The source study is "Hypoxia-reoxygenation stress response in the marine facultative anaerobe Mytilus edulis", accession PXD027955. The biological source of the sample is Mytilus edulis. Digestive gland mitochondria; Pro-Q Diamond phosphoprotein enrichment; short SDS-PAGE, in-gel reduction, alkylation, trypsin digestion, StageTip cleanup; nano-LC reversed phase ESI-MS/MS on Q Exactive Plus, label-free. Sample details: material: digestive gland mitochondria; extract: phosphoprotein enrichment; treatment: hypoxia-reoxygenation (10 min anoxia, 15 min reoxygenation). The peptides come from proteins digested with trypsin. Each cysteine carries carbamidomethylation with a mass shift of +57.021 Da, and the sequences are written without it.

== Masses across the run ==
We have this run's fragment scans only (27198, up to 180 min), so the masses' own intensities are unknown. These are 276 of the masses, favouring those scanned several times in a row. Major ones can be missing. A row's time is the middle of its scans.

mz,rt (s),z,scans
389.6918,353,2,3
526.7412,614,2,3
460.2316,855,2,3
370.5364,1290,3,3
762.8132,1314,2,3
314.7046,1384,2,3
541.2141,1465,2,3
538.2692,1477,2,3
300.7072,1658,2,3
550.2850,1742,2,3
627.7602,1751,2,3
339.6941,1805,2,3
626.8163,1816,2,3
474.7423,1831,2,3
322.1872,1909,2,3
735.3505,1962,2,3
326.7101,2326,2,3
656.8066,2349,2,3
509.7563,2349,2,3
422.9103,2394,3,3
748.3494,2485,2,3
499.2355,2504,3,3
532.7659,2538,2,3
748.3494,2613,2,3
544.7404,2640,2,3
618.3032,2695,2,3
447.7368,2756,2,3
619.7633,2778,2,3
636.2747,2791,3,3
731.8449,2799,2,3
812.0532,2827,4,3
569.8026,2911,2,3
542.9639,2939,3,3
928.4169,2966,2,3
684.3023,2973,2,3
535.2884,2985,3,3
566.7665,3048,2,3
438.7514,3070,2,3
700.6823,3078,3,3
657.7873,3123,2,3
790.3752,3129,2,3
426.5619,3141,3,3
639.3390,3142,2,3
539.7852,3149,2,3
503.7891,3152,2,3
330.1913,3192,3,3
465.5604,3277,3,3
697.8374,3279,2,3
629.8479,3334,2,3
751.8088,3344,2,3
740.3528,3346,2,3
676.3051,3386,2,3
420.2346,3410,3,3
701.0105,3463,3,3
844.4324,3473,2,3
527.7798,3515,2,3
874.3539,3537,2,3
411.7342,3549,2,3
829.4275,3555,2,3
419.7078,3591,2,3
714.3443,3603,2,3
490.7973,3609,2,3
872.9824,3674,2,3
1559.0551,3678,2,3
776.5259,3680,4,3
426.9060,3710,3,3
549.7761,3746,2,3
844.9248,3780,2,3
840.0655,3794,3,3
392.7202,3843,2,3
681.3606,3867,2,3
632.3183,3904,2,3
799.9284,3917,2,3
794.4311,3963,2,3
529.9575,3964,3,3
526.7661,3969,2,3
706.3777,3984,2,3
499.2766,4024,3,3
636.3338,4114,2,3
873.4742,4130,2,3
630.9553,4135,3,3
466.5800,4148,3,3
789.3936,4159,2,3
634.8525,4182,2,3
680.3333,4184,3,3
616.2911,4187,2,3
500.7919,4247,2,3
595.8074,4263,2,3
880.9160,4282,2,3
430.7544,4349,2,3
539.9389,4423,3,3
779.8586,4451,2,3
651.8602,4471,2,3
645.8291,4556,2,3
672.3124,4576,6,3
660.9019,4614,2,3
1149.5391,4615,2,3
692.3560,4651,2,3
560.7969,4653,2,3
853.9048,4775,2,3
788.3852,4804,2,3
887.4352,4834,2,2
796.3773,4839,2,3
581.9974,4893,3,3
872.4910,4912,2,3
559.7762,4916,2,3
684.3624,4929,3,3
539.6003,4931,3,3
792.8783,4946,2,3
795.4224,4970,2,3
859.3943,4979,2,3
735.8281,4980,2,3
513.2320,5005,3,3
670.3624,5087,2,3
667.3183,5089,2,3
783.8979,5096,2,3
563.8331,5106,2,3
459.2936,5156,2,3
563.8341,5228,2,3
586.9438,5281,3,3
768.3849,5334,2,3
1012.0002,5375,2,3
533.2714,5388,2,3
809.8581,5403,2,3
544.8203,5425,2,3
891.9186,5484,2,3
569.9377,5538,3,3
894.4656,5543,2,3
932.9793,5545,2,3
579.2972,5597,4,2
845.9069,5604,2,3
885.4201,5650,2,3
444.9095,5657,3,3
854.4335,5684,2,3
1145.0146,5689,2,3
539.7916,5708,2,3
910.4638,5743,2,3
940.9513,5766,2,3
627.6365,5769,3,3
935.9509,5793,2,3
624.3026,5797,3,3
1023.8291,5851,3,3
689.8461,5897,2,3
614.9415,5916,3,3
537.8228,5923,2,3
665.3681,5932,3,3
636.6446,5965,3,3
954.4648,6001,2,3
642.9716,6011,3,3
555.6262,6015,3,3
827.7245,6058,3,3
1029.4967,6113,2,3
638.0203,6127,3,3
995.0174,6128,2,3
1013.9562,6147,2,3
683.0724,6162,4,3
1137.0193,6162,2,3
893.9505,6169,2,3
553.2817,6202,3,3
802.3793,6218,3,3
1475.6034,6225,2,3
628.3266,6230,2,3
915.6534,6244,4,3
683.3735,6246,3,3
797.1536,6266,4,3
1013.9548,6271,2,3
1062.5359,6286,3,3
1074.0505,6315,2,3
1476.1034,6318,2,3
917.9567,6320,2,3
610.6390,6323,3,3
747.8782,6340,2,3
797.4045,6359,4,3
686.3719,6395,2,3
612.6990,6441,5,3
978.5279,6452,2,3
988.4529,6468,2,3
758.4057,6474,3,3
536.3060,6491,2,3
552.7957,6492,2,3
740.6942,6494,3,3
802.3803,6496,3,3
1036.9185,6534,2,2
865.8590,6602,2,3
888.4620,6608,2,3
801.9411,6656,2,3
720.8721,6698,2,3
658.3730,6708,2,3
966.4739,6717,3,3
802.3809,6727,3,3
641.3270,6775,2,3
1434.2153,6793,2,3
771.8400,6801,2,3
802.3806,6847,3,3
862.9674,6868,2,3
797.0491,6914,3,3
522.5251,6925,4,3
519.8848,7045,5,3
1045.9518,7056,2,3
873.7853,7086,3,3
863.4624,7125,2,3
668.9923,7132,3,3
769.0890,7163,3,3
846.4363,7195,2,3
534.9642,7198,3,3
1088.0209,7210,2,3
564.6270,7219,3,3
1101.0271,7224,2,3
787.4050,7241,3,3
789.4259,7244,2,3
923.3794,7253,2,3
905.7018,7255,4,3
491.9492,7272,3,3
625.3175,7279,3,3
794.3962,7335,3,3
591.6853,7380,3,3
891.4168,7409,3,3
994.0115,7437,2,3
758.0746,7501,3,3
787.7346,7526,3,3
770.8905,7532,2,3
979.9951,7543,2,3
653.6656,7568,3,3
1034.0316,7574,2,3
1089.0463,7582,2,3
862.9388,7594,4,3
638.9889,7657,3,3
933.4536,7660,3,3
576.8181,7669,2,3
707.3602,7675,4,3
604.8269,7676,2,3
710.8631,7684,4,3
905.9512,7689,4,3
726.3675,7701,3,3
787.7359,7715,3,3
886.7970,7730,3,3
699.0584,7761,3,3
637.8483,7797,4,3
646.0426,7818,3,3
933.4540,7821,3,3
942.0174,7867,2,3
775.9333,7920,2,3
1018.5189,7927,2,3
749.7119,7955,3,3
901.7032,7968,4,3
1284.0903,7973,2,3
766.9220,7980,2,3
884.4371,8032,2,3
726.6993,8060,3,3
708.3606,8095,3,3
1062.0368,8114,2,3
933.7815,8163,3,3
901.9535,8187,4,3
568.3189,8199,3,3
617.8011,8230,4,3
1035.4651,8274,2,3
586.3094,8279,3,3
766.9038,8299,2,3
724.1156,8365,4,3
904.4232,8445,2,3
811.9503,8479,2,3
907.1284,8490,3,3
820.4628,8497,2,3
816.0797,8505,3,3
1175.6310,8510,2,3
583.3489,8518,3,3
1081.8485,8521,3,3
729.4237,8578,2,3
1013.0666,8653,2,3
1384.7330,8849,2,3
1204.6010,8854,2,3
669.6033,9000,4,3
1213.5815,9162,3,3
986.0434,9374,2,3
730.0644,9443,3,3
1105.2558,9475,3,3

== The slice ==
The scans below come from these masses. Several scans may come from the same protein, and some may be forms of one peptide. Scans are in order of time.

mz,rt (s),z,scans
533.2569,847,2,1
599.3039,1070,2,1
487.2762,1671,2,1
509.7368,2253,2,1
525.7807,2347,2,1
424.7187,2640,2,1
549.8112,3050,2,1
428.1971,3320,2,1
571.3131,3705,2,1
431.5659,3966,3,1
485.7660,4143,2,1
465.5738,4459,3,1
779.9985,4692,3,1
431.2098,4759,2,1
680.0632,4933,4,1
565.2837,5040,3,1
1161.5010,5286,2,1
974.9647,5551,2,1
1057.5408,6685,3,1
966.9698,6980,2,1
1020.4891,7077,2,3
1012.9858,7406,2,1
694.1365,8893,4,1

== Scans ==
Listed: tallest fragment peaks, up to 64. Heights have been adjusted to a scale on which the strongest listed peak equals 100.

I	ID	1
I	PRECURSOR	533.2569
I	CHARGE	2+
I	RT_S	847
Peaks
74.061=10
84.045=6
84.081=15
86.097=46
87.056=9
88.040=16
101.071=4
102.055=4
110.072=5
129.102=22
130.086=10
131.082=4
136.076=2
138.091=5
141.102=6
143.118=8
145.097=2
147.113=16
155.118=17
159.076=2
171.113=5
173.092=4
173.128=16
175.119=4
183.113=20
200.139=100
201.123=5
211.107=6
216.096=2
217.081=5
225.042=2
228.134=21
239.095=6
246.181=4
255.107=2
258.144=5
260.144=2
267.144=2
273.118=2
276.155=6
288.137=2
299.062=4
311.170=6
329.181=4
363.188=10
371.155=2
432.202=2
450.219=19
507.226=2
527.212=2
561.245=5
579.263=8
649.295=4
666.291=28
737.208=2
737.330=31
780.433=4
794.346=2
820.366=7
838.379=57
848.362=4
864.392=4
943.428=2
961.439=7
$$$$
Peak identities:
| m/z | ion |
|---|---|
| 147.113 | y1 +K |
| 276.155 | y2 +E |
| 363.188 | y3 +S |
| 450.219 | y4 +S |
| 579.263 | y5 +E |
| 666.291 | y6 +S |
| 737.330 | y7 +A |
| 838.379 | y8 +T |
| 228.134 | b2 +NL |
| 329.181 | b3 +T |
| 129.102 | y1-H2O |
| 130.086 | y1-NH3 |
| 258.144 | y2-H2O |
| 561.245 | y5-H2O |
| 820.366 | y8-H2O |
| 211.107 | b2-NH3 |
| 311.170 | b3-H2O |
| 87.056 | a1 |
| 200.139 | a2 |
| 131.082 | internal AS-CO |
| 145.097 | internal TA-CO |
| 159.076 | internal AS |
| 173.092 | internal TA |
| 217.081 | internal SE |
| 74.061 | imm. T |
| 84.045 | imm. E-H2O |
| 84.081 | imm. K-NH3 |
| 86.097 | imm. L/I |
| 102.055 | imm. E |
Hits:
* NLTASESSEK (firm, 99%)

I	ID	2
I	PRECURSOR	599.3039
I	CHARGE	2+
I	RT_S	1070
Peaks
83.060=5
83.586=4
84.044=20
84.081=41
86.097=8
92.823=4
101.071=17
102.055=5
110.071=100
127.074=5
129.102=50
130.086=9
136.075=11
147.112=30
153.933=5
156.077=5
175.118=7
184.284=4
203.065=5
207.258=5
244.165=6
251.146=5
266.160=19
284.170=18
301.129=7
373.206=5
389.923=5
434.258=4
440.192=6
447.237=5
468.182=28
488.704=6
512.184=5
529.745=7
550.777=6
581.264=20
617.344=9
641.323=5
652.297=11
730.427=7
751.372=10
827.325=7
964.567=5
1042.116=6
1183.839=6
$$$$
Peak identities:
| m/z | ion |
|---|---|
| 147.112 | y1 +K |
| 284.170 | y2 +H |
| 447.237 | y3 +Y |
| 617.344 | y5 +AV |
| 730.427 | y6 +I |
| 203.065 | b2 +DS |
| 468.182 | b4 +QH |
| 581.264 | b5 +I |
| 652.297 | b6 +A |
| 751.372 | b7 +V |
| 129.102 | y1-H2O |
| 130.086 | y1-NH3 |
| 266.160 | y2-H2O |
| 301.129 | internal YH |
| 84.044 | imm. Q-NH3 |
| 84.081 | imm. K-NH3 |
| 86.097 | imm. L/I |
| 101.071 | imm. Q |
| 110.071 | imm. H |
| 136.075 | imm. Y |
Hits:
* DSQHIAVYHK (firm, 99%)

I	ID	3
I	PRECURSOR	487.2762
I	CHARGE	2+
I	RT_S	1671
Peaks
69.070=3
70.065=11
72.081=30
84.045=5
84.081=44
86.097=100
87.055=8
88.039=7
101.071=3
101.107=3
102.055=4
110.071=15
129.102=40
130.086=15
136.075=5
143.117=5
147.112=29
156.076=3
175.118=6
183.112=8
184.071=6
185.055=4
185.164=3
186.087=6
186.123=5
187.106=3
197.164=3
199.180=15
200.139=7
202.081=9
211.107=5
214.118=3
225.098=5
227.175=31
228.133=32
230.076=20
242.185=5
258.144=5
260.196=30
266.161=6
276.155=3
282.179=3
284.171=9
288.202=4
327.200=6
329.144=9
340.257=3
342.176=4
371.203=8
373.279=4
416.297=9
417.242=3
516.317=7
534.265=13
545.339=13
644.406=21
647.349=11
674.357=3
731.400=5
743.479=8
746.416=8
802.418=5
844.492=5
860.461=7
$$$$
Peak identities:
| m/z | ion |
|---|---|
| 147.112 | y1 +K |
| 416.297 | y3 +LR |
| 545.339 | y4 +E |
| 644.406 | y5 +V |
| 743.479 | y6 +V |
| 230.076 | b2 +ND |
| 329.144 | b3 +V |
| 129.102 | y1-H2O |
| 130.086 | y1-NH3 |
| 87.055 | a1 |
| 202.081 | a2 |
| 72.081 | imm. V |
| 84.045 | imm. E-H2O |
| 84.081 | imm. K-NH3 |
| 86.097 | imm. L/I |
| 88.039 | imm. D |
| 101.107 | imm. K |
| 102.055 | imm. E |
Hits:
* NDVVELRK via the M+1 peak (good, 90%)

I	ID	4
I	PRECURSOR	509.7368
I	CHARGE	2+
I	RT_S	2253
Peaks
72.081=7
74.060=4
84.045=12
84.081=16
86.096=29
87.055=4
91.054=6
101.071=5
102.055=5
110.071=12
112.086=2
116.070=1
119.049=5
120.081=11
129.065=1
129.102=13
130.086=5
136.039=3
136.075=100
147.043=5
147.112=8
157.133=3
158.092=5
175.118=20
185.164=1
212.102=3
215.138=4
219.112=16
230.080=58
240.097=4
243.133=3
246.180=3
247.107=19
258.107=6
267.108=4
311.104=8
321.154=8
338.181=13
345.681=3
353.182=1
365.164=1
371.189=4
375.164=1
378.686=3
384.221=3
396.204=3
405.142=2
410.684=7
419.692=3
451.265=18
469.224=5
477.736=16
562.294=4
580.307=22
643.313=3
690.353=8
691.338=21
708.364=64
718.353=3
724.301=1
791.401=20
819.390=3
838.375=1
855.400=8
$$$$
Peak identities:
| m/z | ion |
|---|---|
| 175.118 | y1 +R |
| 338.181 | y2 +Y |
| 451.265 | y3 +I |
| 580.307 | y4 +E |
| 708.364 | y5 +Q |
| 855.400 | y6 +M[Oxidation] |
| 311.104 | b2 +YM[Oxidation] |
| 158.092 | y1-NH3 |
| 321.154 | y2-NH3 |
| 562.294 | y4-H2O |
| 690.353 | y5-H2O |
| 691.338 | y5-NH3 |
| 345.681 | y5-H2O²⁺ |
| 791.401 | y6-CH4SO |
| 838.375 | y6-NH3 |
| 419.692 | y6-NH3²⁺ |
| 247.107 | b2-CH4SO |
| 375.164 | b3-CH4SO |
| 477.736 | p-CH4SO²⁺ |
| 215.138 | internal EI-CO |
| 240.097 | internal QE-H2O |
| 243.133 | internal EI |
| 258.107 | internal QE |
| 353.182 | internal QEI-H2O |
| 371.189 | internal QEI |
| 405.142 | internal M[Oxidation]QE |
| 84.045 | imm. E-H2O |
| 86.096 | imm. L/I |
| 101.071 | imm. Q |
| 102.055 | imm. E |
| 112.086 | imm. R-NH3 |
| 136.075 | imm. Y |
Hits:
* YM[Oxidation]QEIYR (firm, 99%)

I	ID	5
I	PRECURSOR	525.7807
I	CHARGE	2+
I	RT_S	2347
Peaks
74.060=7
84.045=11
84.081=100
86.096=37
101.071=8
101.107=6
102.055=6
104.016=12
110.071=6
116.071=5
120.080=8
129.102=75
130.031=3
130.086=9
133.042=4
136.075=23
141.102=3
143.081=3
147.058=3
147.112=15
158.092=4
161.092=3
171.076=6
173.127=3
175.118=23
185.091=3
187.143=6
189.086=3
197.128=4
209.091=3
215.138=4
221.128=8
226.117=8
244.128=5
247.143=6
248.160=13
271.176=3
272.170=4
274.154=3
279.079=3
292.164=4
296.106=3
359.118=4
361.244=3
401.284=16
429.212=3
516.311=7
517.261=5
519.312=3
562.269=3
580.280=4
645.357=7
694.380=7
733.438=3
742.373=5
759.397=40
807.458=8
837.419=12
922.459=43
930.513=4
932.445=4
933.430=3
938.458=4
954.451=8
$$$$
Peak identities:
| m/z | ion |
|---|---|
| 175.118 | y1 +R |
| 401.284 | y3 +LL |
| 516.311 | y4 +D |
| 645.357 | y5 +E |
| 759.397 | y6 +N |
| 922.459 | y7 +Y |
| 292.164 | b2 +KY |
| 158.092 | y1-NH3 |
| 271.176 | y2-NH3 |
| 742.373 | y6-NH3 |
| 274.154 | b2-H2O |
| 101.107 | a1 |
| 359.118 | internal NED |
| 84.045 | imm. E-H2O |
| 84.081 | imm. K-NH3 |
| 86.096 | imm. L/I |
| 102.055 | imm. E |
| 136.075 | imm. Y |
Hits:
* KYNEDLLR (firm, 99%)

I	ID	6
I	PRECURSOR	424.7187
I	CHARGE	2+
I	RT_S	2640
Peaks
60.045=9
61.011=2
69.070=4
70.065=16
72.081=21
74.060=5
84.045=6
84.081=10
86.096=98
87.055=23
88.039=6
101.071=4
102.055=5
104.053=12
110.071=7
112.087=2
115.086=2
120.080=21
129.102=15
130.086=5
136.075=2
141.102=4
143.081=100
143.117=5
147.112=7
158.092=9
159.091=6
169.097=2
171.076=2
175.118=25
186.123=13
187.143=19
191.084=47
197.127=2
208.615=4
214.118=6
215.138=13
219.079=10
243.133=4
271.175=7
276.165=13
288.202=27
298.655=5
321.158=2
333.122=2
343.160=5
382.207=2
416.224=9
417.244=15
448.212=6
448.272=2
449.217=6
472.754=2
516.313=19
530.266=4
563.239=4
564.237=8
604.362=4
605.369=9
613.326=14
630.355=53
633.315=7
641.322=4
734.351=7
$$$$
Peak identities:
| m/z | ion |
|---|---|
| 175.118 | y1 +R |
| 288.202 | y2 +L |
| 417.244 | y3 +E |
| 516.313 | y4 +V |
| 630.355 | y5 +N |
| 219.079 | b2 +SM |
| 333.122 | b3 +N |
| 158.092 | y1-NH3 |
| 271.175 | y2-NH3 |
| 613.326 | y5-NH3 |
| 60.045 | a1 |
| 191.084 | a2 |
| 186.123 | internal NV-CO |
| 214.118 | internal NV |
| 215.138 | internal EL-CO |
| 243.133 | internal EL |
| 343.160 | internal NVE |
| 72.081 | imm. V |
| 84.045 | imm. E-H2O |
| 86.096 | imm. L/I |
| 87.055 | imm. N |
| 102.055 | imm. E |
| 104.053 | imm. M |
| 112.087 | imm. R-NH3 |
Hits:
* SMNVELR (firm, 99%)

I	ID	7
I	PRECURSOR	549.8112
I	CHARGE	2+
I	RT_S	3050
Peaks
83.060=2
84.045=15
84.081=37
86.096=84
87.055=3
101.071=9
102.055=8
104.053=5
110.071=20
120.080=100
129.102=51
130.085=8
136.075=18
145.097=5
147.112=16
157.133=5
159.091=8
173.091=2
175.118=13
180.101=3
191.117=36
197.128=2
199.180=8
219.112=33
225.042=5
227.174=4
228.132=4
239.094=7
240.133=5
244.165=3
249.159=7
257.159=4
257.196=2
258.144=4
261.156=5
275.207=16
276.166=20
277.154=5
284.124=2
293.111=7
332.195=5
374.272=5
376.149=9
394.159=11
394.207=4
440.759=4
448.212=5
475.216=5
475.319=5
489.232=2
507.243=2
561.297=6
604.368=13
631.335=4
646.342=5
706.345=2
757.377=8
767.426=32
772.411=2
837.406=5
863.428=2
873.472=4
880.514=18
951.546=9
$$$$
Peak identities:
| m/z | ion |
|---|---|
| 147.112 | y1 +K |
| 275.207 | y2 +K |
| 374.272 | y3 +V |
| 475.319 | y4 +T |
| 604.368 | y5 +E |
| 767.426 | y6 +Y |
| 880.514 | y7 +I |
| 440.759 | y7²⁺ |
| 951.546 | y8 +A |
| 219.112 | b2 +FA |
| 332.195 | b3 +I |
| 129.102 | y1-H2O |
| 130.085 | y1-NH3 |
| 257.196 | y2-H2O |
| 191.117 | a2 |
| 249.159 | internal IY-CO |
| 277.154 | internal IY |
| 293.111 | internal YE |
| 376.149 | internal YET-H2O |
| 394.159 | internal YET |
| 507.243 | internal IYET |
| 84.045 | imm. E-H2O |
| 84.081 | imm. K-NH3 |
| 86.096 | imm. L/I |
| 102.055 | imm. E |
| 120.080 | imm. F |
| 136.075 | imm. Y |
Hits:
* FAIYETVKK (firm, 99%)

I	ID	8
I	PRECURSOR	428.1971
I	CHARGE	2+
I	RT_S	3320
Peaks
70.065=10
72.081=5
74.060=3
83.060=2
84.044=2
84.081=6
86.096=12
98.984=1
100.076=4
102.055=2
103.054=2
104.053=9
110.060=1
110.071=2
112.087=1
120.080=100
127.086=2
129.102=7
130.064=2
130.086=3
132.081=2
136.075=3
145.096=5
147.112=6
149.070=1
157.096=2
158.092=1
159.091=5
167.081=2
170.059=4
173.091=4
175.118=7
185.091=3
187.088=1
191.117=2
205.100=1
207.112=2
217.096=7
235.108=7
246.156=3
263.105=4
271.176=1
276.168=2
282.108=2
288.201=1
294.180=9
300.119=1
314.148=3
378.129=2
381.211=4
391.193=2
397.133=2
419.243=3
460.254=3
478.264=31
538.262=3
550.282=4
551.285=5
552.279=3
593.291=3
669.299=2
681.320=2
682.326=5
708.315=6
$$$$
Peak identities:
| m/z | ion |
|---|---|
| 147.112 | y1 +K |
| 294.180 | y2 +F |
| 381.211 | y3 +S |
| 478.264 | y4 +P |
| 593.291 | y5 +D |
| 708.315 | y6 +D |
| 263.105 | b2 +FD |
| 378.129 | b3 +D |
| 129.102 | y1-H2O |
| 130.086 | y1-NH3 |
| 276.168 | y2-H2O |
| 460.254 | y4-H2O |
| 235.108 | a2 |
| 157.096 | internal PS-CO |
| 167.081 | internal PS-H2O |
| 185.091 | internal PS |
| 282.108 | internal DPS-H2O |
| 300.119 | internal DPS |
| 70.065 | imm. P |
| 84.081 | imm. K-NH3 |
| 120.080 | imm. F |
Hits:
* FDDPSFK (firm, 99%)

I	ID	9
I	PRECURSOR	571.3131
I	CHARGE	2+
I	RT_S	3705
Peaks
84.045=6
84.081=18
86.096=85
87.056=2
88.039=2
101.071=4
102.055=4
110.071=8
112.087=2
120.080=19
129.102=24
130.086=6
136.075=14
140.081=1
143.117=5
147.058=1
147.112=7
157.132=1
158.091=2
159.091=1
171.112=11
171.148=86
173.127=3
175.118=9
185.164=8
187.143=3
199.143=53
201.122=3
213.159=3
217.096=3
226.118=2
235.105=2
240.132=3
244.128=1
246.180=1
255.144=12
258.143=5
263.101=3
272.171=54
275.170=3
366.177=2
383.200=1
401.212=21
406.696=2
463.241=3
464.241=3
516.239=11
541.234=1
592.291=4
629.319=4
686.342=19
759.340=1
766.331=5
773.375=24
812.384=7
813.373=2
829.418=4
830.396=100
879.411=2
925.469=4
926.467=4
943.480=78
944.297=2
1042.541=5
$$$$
Peak identities:
| m/z | ion |
|---|---|
| 175.118 | y1 +R |
| 272.171 | y2 +P |
| 401.212 | y3 +E |
| 516.239 | y4 +D |
| 629.319 | y5 +L |
| 686.342 | y6 +G |
| 773.375 | y7 +S |
| 830.396 | y8 +G |
| 943.480 | y9 +I |
| 1042.541 | y10 +V |
| 199.143 | b2 +VV |
| 158.091 | y1-NH3 |
| 255.144 | y2-NH3 |
| 383.200 | y3-H2O |
| 812.384 | y8-H2O |
| 813.373 | y8-NH3 |
| 406.696 | y8-H2O²⁺ |
| 925.469 | y9-H2O |
| 463.241 | y9-H2O²⁺ |
| 171.148 | a2 |
| 143.117 | internal IG-CO |
| 171.112 | internal IG |
| 185.164 | internal VI-CO |
| 213.159 | internal VI |
| 240.132 | internal IGS-H2O |
| 258.143 | internal IGS |
| 84.045 | imm. E-H2O |
| 86.096 | imm. L/I |
| 88.039 | imm. D |
| 102.055 | imm. E |
| 112.087 | imm. R-NH3 |
| 926.467 | y9-H2O 13C |
Hits:
* VVIGSGLDEPR (firm, 99%)

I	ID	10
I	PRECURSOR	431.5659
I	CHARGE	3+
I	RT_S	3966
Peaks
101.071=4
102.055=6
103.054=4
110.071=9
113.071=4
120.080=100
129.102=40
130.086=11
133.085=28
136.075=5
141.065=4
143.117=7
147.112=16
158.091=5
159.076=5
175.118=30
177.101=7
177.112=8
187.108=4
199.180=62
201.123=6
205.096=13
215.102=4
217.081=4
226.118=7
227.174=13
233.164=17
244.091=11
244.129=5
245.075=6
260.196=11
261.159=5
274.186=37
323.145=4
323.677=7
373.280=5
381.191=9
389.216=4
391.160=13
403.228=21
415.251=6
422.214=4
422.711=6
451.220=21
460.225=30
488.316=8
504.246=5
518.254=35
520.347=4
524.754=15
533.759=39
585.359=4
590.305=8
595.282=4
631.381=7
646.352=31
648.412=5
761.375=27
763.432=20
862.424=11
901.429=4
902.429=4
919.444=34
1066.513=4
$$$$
Peak identities:
| m/z | ion |
|---|---|
| 175.118 | y1 +R |
| 274.186 | y2 +V |
| 403.228 | y3 +E |
| 518.254 | y4 +D |
| 646.352 | y5 +K |
| 323.677 | y5²⁺ |
| 761.375 | y6 +D |
| 381.191 | y6²⁺ |
| 862.424 | y7 +T |
| 919.444 | y8 +G |
| 460.225 | y8²⁺ |
| 1066.513 | y9 +F |
| 533.759 | y9²⁺ |
| 590.305 | y10²⁺ +L |
| 227.174 | b2 +LL |
| 158.091 | y1-NH3 |
| 422.711 | y7-H2O²⁺ |
| 901.429 | y8-H2O |
| 451.220 | y8-H2O²⁺ |
| 524.754 | y9-H2O²⁺ |
| 199.180 | a2 |
| 141.065 | internal GT-H2O |
| 159.076 | internal GT |
| 177.101 | internal FG-CO |
| 205.096 | internal FG |
| 217.081 | internal TD |
| 233.164 | internal LF-CO |
| 244.129 | internal DK |
| 245.075 | internal DE |
| 261.159 | internal LF |
| 102.055 | imm. E |
| 120.080 | imm. F |
Hits:
* LLFGTDKDEVR (firm, 99%)

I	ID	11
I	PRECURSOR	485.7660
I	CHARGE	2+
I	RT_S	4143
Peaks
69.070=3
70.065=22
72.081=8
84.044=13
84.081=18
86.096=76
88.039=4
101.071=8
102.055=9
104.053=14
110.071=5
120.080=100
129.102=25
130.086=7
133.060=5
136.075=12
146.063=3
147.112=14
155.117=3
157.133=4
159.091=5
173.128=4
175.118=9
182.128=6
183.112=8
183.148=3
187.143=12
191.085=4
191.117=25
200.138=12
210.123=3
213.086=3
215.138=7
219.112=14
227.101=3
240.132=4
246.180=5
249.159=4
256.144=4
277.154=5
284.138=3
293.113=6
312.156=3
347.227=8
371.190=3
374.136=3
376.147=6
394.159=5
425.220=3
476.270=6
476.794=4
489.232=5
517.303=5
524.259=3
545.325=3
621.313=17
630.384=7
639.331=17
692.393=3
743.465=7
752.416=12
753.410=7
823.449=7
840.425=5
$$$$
Relative to scan 7, this peptide measures about 128.09 Da lighter. The peaks in common include that scan's b2 and y1. Moved by the same mass: that scan's y3 to 246.180 (y2 here), y4 to 347.227 (y3 here), y5 to 476.270 (y4 here), y6 to 639.331 (y5 here), y7 to 752.416 (y6 here).
Peak identities:
| m/z | ion |
|---|---|
| 147.112 | y1 +K |
| 246.180 | y2 +V |
| 347.227 | y3 +T |
| 476.270 | y4 +E |
| 639.331 | y5 +Y |
| 752.416 | y6 +I |
| 823.449 | y7 +A |
| 219.112 | b2 +FA |
| 129.102 | y1-H2O |
| 130.086 | y1-NH3 |
| 191.117 | a2 |
| 249.159 | internal IY-CO |
| 277.154 | internal IY |
| 293.113 | internal YE |
| 376.147 | internal YET-H2O |
| 394.159 | internal YET |
| 72.081 | imm. V |
| 84.044 | imm. E-H2O |
| 84.081 | imm. K-NH3 |
| 86.096 | imm. L/I |
| 102.055 | imm. E |
| 120.080 | imm. F |
| 136.075 | imm. Y |
Hits:
* FAIYETVK (firm, 99%)

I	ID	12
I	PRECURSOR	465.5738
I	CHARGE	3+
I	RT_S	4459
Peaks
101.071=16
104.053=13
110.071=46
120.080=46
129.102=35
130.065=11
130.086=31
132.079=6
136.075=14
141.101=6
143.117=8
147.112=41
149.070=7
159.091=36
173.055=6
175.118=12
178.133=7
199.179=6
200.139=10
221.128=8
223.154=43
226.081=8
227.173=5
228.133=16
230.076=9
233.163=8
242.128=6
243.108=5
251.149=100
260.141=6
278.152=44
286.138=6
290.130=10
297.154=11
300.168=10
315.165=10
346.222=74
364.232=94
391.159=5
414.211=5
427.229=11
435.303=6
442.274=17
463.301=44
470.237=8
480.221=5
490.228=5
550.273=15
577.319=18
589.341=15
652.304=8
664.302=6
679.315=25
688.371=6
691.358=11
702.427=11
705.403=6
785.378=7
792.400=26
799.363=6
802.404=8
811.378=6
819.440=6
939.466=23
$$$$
Peak identities:
| m/z | ion |
|---|---|
| 147.112 | y1 +K |
| 550.273 | y4 +SCR |
| 679.315 | y5 +E |
| 792.400 | y6 +L |
| 939.466 | y7 +F |
| 470.237 | y7²⁺ |
| 286.138 | b3 +LGD |
| 129.102 | y1-H2O |
| 130.086 | y1-NH3 |
| 143.117 | a2 |
| 230.076 | internal GDG |
| 120.080 | imm. F |
Hits:
* LGDGLFLESCRK (firm, 99%)
Another precursor seems to contribute: HLIVNQNIWMK/3 at m/z 465.92, with b2 251.149, y2 278.152, b3 364.232, b4 463.301, y5 691.358, b6 705.403, b7 819.440

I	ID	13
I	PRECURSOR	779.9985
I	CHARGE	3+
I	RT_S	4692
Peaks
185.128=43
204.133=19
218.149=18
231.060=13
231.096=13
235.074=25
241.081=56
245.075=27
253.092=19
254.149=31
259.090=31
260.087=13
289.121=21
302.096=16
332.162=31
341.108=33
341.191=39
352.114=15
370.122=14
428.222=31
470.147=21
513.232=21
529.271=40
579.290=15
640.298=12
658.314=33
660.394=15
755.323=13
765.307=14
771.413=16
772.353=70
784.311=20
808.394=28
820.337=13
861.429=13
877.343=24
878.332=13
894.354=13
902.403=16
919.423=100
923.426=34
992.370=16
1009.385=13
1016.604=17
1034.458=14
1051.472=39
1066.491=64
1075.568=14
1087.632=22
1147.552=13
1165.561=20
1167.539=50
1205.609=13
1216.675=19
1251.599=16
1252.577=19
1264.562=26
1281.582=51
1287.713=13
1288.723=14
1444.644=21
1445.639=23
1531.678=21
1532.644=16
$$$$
Peak identities:
| m/z | ion |
|---|---|
| 204.133 | y2 +GK |
| 341.191 | y3 +H |
| 428.222 | y4 +S |
| 529.271 | y5 +T |
| 658.314 | y6 +E |
| 772.353 | y7 +N |
| 919.423 | y8 +F |
| 1066.491 | y9 +F |
| 1167.539 | y10 +T |
| 1281.582 | y11 +N |
| 1444.644 | y12 +Y |
| 1531.678 | y13 +S |
| 185.128 | b2 +AI |
| 332.162 | b3 +M[Oxidation] |
| 894.354 | b9 |
| 640.298 | y6-H2O |
| 755.323 | y7-NH3 |
| 902.403 | y8-NH3 |
| 1264.562 | y11-NH3 |
| 231.096 | internal ET |
| 235.074 | internal M[Oxidation]S |
| 245.075 | internal DE |
| 260.087 | internal SGD |
| 302.096 | internal GDE |
| 1445.639 | y12 13C |
Hits:
* AIM[Oxidation]SSGDESYNTFFNETSHGK (firm, 99%)

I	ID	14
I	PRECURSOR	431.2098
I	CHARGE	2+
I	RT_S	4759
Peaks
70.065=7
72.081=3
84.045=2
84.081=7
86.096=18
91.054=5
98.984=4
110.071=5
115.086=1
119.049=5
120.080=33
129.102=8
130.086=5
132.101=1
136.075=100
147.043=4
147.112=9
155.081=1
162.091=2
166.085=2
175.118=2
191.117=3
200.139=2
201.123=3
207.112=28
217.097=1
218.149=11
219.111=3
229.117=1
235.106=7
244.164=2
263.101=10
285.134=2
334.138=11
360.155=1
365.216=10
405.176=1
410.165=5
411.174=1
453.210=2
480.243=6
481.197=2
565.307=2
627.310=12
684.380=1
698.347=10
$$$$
Peak identities:
| m/z | ion |
|---|---|
| 147.112 | y1 +K |
| 218.149 | y2 +A |
| 365.216 | y3 +F |
| 480.243 | y4 +D |
| 627.310 | y5 +F |
| 698.347 | y6 +A |
| 235.106 | b2 +YA |
| 129.102 | y1-H2O |
| 130.086 | y1-NH3 |
| 200.139 | y2-H2O |
| 201.123 | y2-NH3 |
| 217.097 | b2-H2O |
| 207.112 | a2 |
| 191.117 | internal AF-CO |
| 219.111 | internal AF |
| 263.101 | internal FD |
| 334.138 | internal AFD |
| 84.081 | imm. K-NH3 |
| 120.080 | imm. F |
| 136.075 | imm. Y |
Hits:
* YAFDFAK (firm, 99%)

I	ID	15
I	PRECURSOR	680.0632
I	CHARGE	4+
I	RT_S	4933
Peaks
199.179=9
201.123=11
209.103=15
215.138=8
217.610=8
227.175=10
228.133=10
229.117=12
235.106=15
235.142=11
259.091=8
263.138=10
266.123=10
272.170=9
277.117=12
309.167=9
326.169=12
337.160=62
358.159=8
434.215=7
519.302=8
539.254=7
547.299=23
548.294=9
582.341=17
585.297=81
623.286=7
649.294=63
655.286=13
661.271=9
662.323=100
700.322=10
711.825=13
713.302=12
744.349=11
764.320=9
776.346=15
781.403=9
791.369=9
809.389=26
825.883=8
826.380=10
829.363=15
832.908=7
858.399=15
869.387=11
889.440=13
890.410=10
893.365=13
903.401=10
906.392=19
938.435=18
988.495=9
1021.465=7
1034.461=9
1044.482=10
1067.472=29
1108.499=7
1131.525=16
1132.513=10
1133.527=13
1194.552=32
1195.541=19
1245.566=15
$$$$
Peak identities:
| m/z | ion |
|---|---|
| 649.294 | y5 |
| 764.320 | y6 +D |
| 893.365 | y7 +E |
| 1021.465 | y8 +K |
| 1108.499 | y9 +S |
| 655.286 | y11²⁺ +NS |
| 711.825 | y12²⁺ +I |
| 776.346 | y13²⁺ +E |
| 825.883 | y14²⁺ +V |
| 890.410 | y15²⁺ +E |
| 209.103 | b2 +HA |
| 266.123 | b3 +G |
| 337.160 | b4 +A |
| 434.215 | b5 +P |
| 217.610 | b5²⁺ |
| 547.299 | b6 +I |
| 662.323 | b7 +D |
| 809.389 | b8 +F |
| 938.435 | b9 +E |
| 1067.472 | b10 +E |
| 585.297 | y5-CH4SO |
| 700.322 | y6-CH4SO |
| 829.363 | y7-CH4SO |
| 1131.525 | y10-CH4SO |
| 1245.566 | y11-CH4SO |
| 623.286 | y11-CH4SO²⁺ |
| 744.349 | y13-CH4SO²⁺ |
| 858.399 | y15-CH4SO²⁺ |
| 791.369 | b8-H2O |
| 309.167 | a4 |
| 519.302 | a6 |
| 201.123 | internal ID-CO |
| 228.133 | internal IN |
| 229.117 | internal ID |
| 259.091 | internal EE |
| 277.117 | internal FE |
| 326.169 | internal PID |
| 358.159 | internal EEV |
| 826.380 | y14²⁺ 13C |
Hits:
* HAGAPIDFEEVEINSSKEDPETM[Oxidation]R (firm, 99%)

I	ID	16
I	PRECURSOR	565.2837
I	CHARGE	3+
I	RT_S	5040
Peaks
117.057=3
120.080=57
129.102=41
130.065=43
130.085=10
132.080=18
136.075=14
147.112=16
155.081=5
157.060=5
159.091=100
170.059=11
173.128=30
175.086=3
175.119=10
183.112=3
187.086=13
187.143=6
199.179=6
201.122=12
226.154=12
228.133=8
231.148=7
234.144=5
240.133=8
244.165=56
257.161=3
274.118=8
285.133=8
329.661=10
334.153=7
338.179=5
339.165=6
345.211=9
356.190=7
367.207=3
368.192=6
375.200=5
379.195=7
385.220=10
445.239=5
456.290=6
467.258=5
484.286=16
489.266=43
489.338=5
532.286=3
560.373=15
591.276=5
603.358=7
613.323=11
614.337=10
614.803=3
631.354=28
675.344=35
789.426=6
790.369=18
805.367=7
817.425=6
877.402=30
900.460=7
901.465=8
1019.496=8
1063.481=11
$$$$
Peak identities:
| m/z | ion |
|---|---|
| 147.112 | y1 +K |
| 244.165 | y2 +P |
| 345.211 | y3 +T |
| 489.266 | y5 +GS |
| 675.344 | y6 +W |
| 338.179 | y6²⁺ |
| 790.369 | y7 +D |
| 877.402 | y8 +S |
| 1063.481 | y9 +W |
| 257.161 | b2 +KQ |
| 385.220 | b3 +Q |
| 484.286 | b4 +V |
| 631.354 | b5 +F |
| 817.425 | b6 +W |
| 1019.496 | b8 +SD |
| 129.102 | y1-H2O |
| 130.085 | y1-NH3 |
| 226.154 | y2-H2O |
| 329.661 | y6-NH3²⁺ |
| 240.133 | b2-NH3 |
| 120.080 | b2-H2O²⁺ |
| 367.207 | b3-H2O |
| 368.192 | b3-NH3 |
| 467.258 | b4-NH3 |
| 456.290 | a4 |
| 603.358 | a5 |
| 228.133 | internal QV |
| 274.118 | internal WS |
| 334.153 | internal FW |
| 356.190 | internal QQV |
| 375.200 | internal QVF |
| 159.091 | imm. W |
Hits:
* KQQVFWSDWGSTPK (firm, 99%)

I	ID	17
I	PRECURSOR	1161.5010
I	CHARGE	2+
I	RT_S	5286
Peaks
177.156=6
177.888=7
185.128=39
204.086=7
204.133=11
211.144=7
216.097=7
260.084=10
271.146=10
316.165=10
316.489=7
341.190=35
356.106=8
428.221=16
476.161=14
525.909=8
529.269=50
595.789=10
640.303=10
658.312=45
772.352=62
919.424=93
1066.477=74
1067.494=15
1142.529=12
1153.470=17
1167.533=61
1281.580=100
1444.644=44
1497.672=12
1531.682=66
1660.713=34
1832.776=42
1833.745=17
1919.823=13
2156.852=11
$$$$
Compared with scan 13, this peptide measures about 15.99 Da lighter. Recurring here: scan 13's y6, y7, y8, y9, y10, y11, y12 and y13.
Peak identities:
| m/z | ion |
|---|---|
| 204.133 | y2 +GK |
| 341.190 | y3 +H |
| 428.221 | y4 +S |
| 529.269 | y5 +T |
| 658.312 | y6 +E |
| 772.352 | y7 +N |
| 919.424 | y8 +F |
| 1066.477 | y9 +F |
| 1167.533 | y10 +T |
| 1281.580 | y11 +N |
| 1444.644 | y12 +Y |
| 1531.682 | y13 +S |
| 1660.713 | y14 +E |
| 1832.776 | y16 +GD |
| 1919.823 | y17 +S |
| 185.128 | b2 +AI |
| 316.165 | b3 +M |
| 640.303 | y6-H2O |
| 216.097 | internal NT |
| 260.084 | internal SGD |
Hits:
* AIMSSGDESYNTFFNETSHGK (firm, 99%)

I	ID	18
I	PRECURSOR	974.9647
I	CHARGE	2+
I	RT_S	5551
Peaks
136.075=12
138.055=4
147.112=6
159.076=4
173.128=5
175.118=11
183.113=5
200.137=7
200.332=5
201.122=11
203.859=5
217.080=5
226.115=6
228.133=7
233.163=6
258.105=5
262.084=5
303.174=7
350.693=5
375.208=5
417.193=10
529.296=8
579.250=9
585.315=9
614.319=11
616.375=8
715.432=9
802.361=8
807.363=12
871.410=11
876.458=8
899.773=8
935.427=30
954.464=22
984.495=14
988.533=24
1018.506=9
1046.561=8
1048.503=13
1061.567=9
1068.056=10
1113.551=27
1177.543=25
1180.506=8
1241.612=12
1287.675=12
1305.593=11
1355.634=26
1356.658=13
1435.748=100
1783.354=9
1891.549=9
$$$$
Peak identities:
| m/z | ion |
|---|---|
| 175.118 | y1 +R |
| 303.174 | y2 +Q |
| 579.250 | y4 +M[Oxidation]E |
| 807.363 | y6 +EV |
| 935.427 | y7 +Q |
| 1048.503 | y8 +L |
| 1177.543 | y9 +E |
| 1305.593 | y10 +Q |
| 201.122 | b2 +LS |
| 417.193 | b4 +SE |
| 614.319 | y5-CH4SO |
| 1113.551 | y9-CH4SO |
| 183.113 | b2-H2O |
| 173.128 | a2 |
Hits:
* LSSELNQELQEVM[Oxidation]EQR (firm, 99%)

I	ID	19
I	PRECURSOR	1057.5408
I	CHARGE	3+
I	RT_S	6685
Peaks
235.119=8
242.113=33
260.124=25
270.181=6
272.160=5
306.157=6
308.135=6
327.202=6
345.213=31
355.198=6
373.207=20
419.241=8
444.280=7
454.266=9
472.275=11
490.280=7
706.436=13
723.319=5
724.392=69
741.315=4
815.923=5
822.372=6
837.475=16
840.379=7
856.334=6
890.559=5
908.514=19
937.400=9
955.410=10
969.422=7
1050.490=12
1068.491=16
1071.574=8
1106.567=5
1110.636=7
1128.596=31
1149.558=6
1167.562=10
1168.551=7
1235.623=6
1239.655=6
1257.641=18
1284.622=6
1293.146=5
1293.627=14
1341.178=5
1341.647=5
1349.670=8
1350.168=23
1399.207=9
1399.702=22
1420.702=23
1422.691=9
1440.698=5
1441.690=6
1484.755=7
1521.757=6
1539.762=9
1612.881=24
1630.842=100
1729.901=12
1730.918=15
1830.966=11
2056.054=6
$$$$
Peak identities: -
Hits: unidentified
Part of the spectrum fits: TTGIVMDSGDGVSHTVPIYEGYALPHAILR/3 at m/z 1057.21, with b3 260.124, b4 373.207, b5 472.275, y6 706.436, y8 890.559, y10 1110.636, y14 1612.881

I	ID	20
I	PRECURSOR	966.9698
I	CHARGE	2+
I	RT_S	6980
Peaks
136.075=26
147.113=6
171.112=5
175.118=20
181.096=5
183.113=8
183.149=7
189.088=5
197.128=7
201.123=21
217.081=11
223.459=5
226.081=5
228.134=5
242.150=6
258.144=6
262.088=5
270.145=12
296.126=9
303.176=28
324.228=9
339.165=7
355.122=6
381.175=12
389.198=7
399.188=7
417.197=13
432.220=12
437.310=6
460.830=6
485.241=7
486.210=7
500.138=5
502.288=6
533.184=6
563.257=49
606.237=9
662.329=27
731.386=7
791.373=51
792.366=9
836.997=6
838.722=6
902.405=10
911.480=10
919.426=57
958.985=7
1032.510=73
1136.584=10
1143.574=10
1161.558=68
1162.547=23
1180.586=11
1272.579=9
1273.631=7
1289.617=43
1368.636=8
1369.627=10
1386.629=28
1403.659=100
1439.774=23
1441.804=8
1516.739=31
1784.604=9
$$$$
Compared with scan 18, this peptide measures about 15.99 Da lighter. The peaks in common include scan 18's b2, b4, y1 and y2. Shifted by that mass: that scan's y4 to 563.257, y6 to 791.373, y7 to 919.426, y8 to 1032.510, y9 to 1161.558.
Peak identities:
| m/z | ion |
|---|---|
| 175.118 | y1 +R |
| 303.176 | y2 +Q |
| 432.220 | y3 +E |
| 563.257 | y4 +M |
| 662.329 | y5 +V |
| 791.373 | y6 +E |
| 919.426 | y7 +Q |
| 1032.510 | y8 +L |
| 1161.558 | y9 +E |
| 1289.617 | y10 +Q |
| 1403.659 | y11 +N |
| 1516.739 | y12 +L |
| 201.123 | b2 +LS |
| 417.197 | b4 +SE |
| 902.405 | y7-NH3 |
| 1272.579 | y10-NH3 |
| 1386.629 | y11-NH3 |
| 183.113 | b2-H2O |
| 270.145 | b3-H2O |
| 399.188 | b4-H2O |
| 189.088 | internal SE-CO |
| 217.081 | internal SE |
| 228.134 | internal LN |
| 242.150 | internal LQ |
Hits:
* LSSELNQELQEVMEQR (firm, 99%)

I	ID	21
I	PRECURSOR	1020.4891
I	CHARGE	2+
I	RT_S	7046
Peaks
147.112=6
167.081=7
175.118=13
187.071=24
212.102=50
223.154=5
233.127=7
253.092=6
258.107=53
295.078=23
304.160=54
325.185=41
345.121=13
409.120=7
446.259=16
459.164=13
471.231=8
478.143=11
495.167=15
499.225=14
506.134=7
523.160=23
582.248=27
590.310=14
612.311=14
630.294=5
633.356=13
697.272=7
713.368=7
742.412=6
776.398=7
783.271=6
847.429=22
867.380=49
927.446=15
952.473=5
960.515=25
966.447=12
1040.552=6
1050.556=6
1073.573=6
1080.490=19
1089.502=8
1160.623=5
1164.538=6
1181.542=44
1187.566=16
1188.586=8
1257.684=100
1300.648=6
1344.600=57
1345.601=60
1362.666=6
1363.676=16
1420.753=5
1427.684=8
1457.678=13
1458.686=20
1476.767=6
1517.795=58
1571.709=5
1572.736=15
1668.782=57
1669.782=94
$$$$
Peak identities:
| m/z | ion |
|---|---|
| 147.112 | y1 +K |
| 446.259 | y4 +DIA |
| 776.398 | y7 +CAV |
| 847.429 | y8 +A |
| 960.515 | y9 +L |
| 1160.623 | y11 +SI |
| 1257.684 | y12 +P |
| 1420.753 | y13 +Y |
| 1517.795 | y14 +P |
| 295.078 | b2 +M[Oxidation]M[Oxidation] |
| 409.120 | b3 +N |
| 523.160 | b4 +N |
| 783.271 | b6 +PY |
| 345.121 | b3-CH4SO |
| 459.164 | b4-CH4SO |
| 506.134 | b4-NH3 |
| 495.167 | a4 |
Hits:
* M[Oxidation]M[Oxidation]NNPYPSILACAVDIAK (good, 90%)
Another precursor seems to contribute: ADALPNIYTNVGLDYDER/2 at m/z 1019.99, with y1 175.118, b2 187.071, b3 258.107, y2 304.160, y4 582.248, y5 697.272, y7 867.380, y8 966.447, y9 1080.490, y10 1181.542, y11 1344.600, y12 1457.678, y14 1668.782

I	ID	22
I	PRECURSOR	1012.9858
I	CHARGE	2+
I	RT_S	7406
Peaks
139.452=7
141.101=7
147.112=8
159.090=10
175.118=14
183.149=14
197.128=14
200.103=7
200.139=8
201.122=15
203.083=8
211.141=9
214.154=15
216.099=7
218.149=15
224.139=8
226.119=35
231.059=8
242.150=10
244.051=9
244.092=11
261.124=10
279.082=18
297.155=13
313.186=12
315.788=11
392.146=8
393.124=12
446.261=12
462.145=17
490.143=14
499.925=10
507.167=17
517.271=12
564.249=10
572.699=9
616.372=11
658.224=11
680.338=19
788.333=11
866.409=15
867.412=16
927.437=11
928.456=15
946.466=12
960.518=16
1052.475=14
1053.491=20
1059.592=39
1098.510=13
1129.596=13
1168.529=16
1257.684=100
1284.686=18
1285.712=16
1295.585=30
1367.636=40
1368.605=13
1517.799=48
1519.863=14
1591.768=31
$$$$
Peak identities:
| m/z | ion |
|---|---|
| 147.112 | y1 +K |
| 218.149 | y2 +A |
| 446.261 | y4 +DI |
| 960.518 | y9 |
| 1257.684 | y12 +PSI |
| 1517.799 | y14 +PY |
| 279.082 | b2 +MM[Oxidation] |
| 393.124 | b3 +N |
| 507.167 | b4 +N |
| 200.139 | y2-H2O |
| 201.122 | y2-NH3 |
| 490.143 | b4-NH3 |
Hits:
* MM[Oxidation]NNPYPSILACAVDIAK via the M+1 peak (tentative, 60%)
* M[Oxidation]MNNPYPSILACAVDIAK via the M+1 peak (tentative, 40%)

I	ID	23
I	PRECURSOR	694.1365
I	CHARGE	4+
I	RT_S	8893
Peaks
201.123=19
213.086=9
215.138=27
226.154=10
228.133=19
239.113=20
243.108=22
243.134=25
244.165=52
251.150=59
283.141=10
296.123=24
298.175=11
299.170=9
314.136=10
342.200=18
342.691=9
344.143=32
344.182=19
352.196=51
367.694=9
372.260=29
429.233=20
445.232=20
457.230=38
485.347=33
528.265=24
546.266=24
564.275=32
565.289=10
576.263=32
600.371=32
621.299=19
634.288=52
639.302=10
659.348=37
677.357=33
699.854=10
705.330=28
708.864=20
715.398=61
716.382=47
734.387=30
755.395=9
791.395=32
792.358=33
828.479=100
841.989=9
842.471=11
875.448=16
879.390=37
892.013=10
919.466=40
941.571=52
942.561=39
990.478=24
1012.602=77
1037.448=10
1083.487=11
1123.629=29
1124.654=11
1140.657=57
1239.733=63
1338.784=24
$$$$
Peak identities:
| m/z | ion |
|---|---|
| 244.165 | y2 +PK |
| 372.260 | y3 +K |
| 485.347 | y4 +I |
| 600.371 | y5 +D |
| 715.398 | y6 +D |
| 828.479 | y7 +I |
| 941.571 | y8 +I |
| 1012.602 | y9 +A |
| 1140.657 | y10 +Q |
| 1239.733 | y11 +V |
| 1338.784 | y12 +V |
| 892.013 | y16²⁺ |
| 251.150 | b2 +IH |
| 352.196 | b3 +T |
| 564.275 | b5 +PD |
| 677.357 | b6 +L |
| 734.387 | b7 +G |
| 367.694 | b7²⁺ |
| 791.395 | b8 +G |
| 919.466 | b9 +Q |
| 226.154 | y2-H2O |
| 1123.629 | y10-NH3 |
| 546.266 | b5-H2O |
| 659.348 | b6-H2O |
| 716.382 | b7-H2O |
| 708.864 | b14-H2O²⁺ |
| 213.086 | internal PD |
| 215.138 | internal TL |
| 228.133 | internal VQ |
| 239.113 | internal HT |
| 243.108 | internal GGQ |
| 243.134 | internal LE |
| 296.123 | internal TPD-H2O |
| 299.170 | internal VQA |
| 314.136 | internal TPD |
| 342.200 | internal LEV |
| 344.143 | internal IDD |
| 344.182 | internal TLE |
| 457.230 | internal IIDD |
Hits:
* IHTPDLGGQATTLEVVQAIIDDIKPK via the M+1 peak (firm, 99%)

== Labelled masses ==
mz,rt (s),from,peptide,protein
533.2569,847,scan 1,NLTASESSEK,Bicarbonate transporter-like transmembrane domain-containing protein (A0A8S3UN20)
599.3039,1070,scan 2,DSQHIAVYHK,carnitine O-palmitoyltransferase (A0A8S3RGG0)
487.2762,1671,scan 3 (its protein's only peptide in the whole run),NDVVELRK via the M+1 peak,VWFA domain-containing protein (A0A8S3U6U1) (rests on one peptide)
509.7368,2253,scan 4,YM[Oxidation]QEIYR,SRCR domain-containing protein (A0A8S3UZ69)
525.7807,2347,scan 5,KYNEDLLR,"Acylglycerol kinase, mitochondrial (A0A8S3TDP1)"
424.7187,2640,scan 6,SMNVELR,"Isocitrate dehydrogenase [NAD] subunit, mitochondrial (A0A8S3RXX1)"
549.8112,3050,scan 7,FAIYETVKK,"Protein HID1,Mitochondrial dicarboxylate carrier,Mitochondrial dicarboxylate transporter (A0A8S3TBQ1)"
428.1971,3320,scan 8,FDDPSFK,"Isocitrate dehydrogenase [NAD] subunit, mitochondrial (A0A8S3RXX1)"
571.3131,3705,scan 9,VVIGSGLDEPR,SRCR domain-containing protein (A0A8S3UZ69)
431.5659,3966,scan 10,LLFGTDKDEVR,"Acylglycerol kinase, mitochondrial (A0A8S3TDP1)"
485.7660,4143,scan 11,FAIYETVK,"Protein HID1,Mitochondrial dicarboxylate carrier,Mitochondrial dicarboxylate transporter (A0A8S3TBQ1)"
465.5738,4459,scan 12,LGDGLFLESCRK,"Isocitrate dehydrogenase [NAD] subunit, mitochondrial (A0A8S3RXX1)"
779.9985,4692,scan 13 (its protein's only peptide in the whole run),AIM[Oxidation]SSGDESYNTFFNETSHGK,TUBA (A0A8S3SH29) (rests on one peptide)
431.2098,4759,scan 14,YAFDFAK,"Isocitrate dehydrogenase [NAD] subunit, mitochondrial (A0A8S3RXX1)"
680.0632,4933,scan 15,HAGAPIDFEEVEINSSKEDPETM[Oxidation]R,"Isocitrate dehydrogenase [NAD] subunit, mitochondrial (A0A8S3RXX1)"
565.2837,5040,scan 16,KQQVFWSDWGSTPK,SRCR domain-containing protein (A0A8S3UZ69)
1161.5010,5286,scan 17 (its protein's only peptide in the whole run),AIMSSGDESYNTFFNETSHGK,TUBA (A0A8S3SH29) (rests on one peptide)
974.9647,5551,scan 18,LSSELNQELQEVM[Oxidation]EQR,REPS (A0A8S3ST51)
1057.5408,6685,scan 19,not assigned,-
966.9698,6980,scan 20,LSSELNQELQEVMEQR,REPS (A0A8S3ST51)
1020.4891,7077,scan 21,M[Oxidation]M[Oxidation]NNPYPSILACAVDIAK,"Protein HID1,Mitochondrial dicarboxylate carrier,Mitochondrial dicarboxylate transporter (A0A8S3TBQ1)"
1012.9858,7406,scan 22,MM[Oxidation]NNPYPSILACAVDIAK via the M+1 peak (site uncertain),"Protein HID1,Mitochondrial dicarboxylate carrier,Mitochondrial dicarboxylate transporter (A0A8S3TBQ1)"
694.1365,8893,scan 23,IHTPDLGGQATTLEVVQAIIDDIKPK via the M+1 peak,"Isocitrate dehydrogenase [NAD] subunit, mitochondrial (A0A8S3RXX1)"

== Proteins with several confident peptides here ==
- Scans 4, 9 and 16: 3 peptides of SRCR domain-containing protein (MEDL_61349, A0A8S3UZ69). These scans cover residues 44-54, 62-75 and 330-336 of its 1255 residues.
- Scans 5 and 10: 2 peptides of Acylglycerol kinase, mitochondrial (MEDL_42072, A0A8S3TDP1). These scans cover residues 35-42 and 168-178 of its 432 residues.
- Scans 6, 8, 12, 14, 15 and 23: 6 peptides of Isocitrate dehydrogenase [NAD] subunit, mitochondrial (MEDL_25623, A0A8S3RXX1). These scans cover residues 71-94, 115-128, 195-201, 219-230 and 353-378 of its 395 residues.
- Scans 7, 11, 21 and 22: 3 peptides of Protein HID1,Mitochondrial dicarboxylate carrier,Mitochondrial dicarboxylate transporter (MEDL_43904, A0A8S3TBQ1). These scans cover residues 81-89 and 228-245 of its 1084 residues.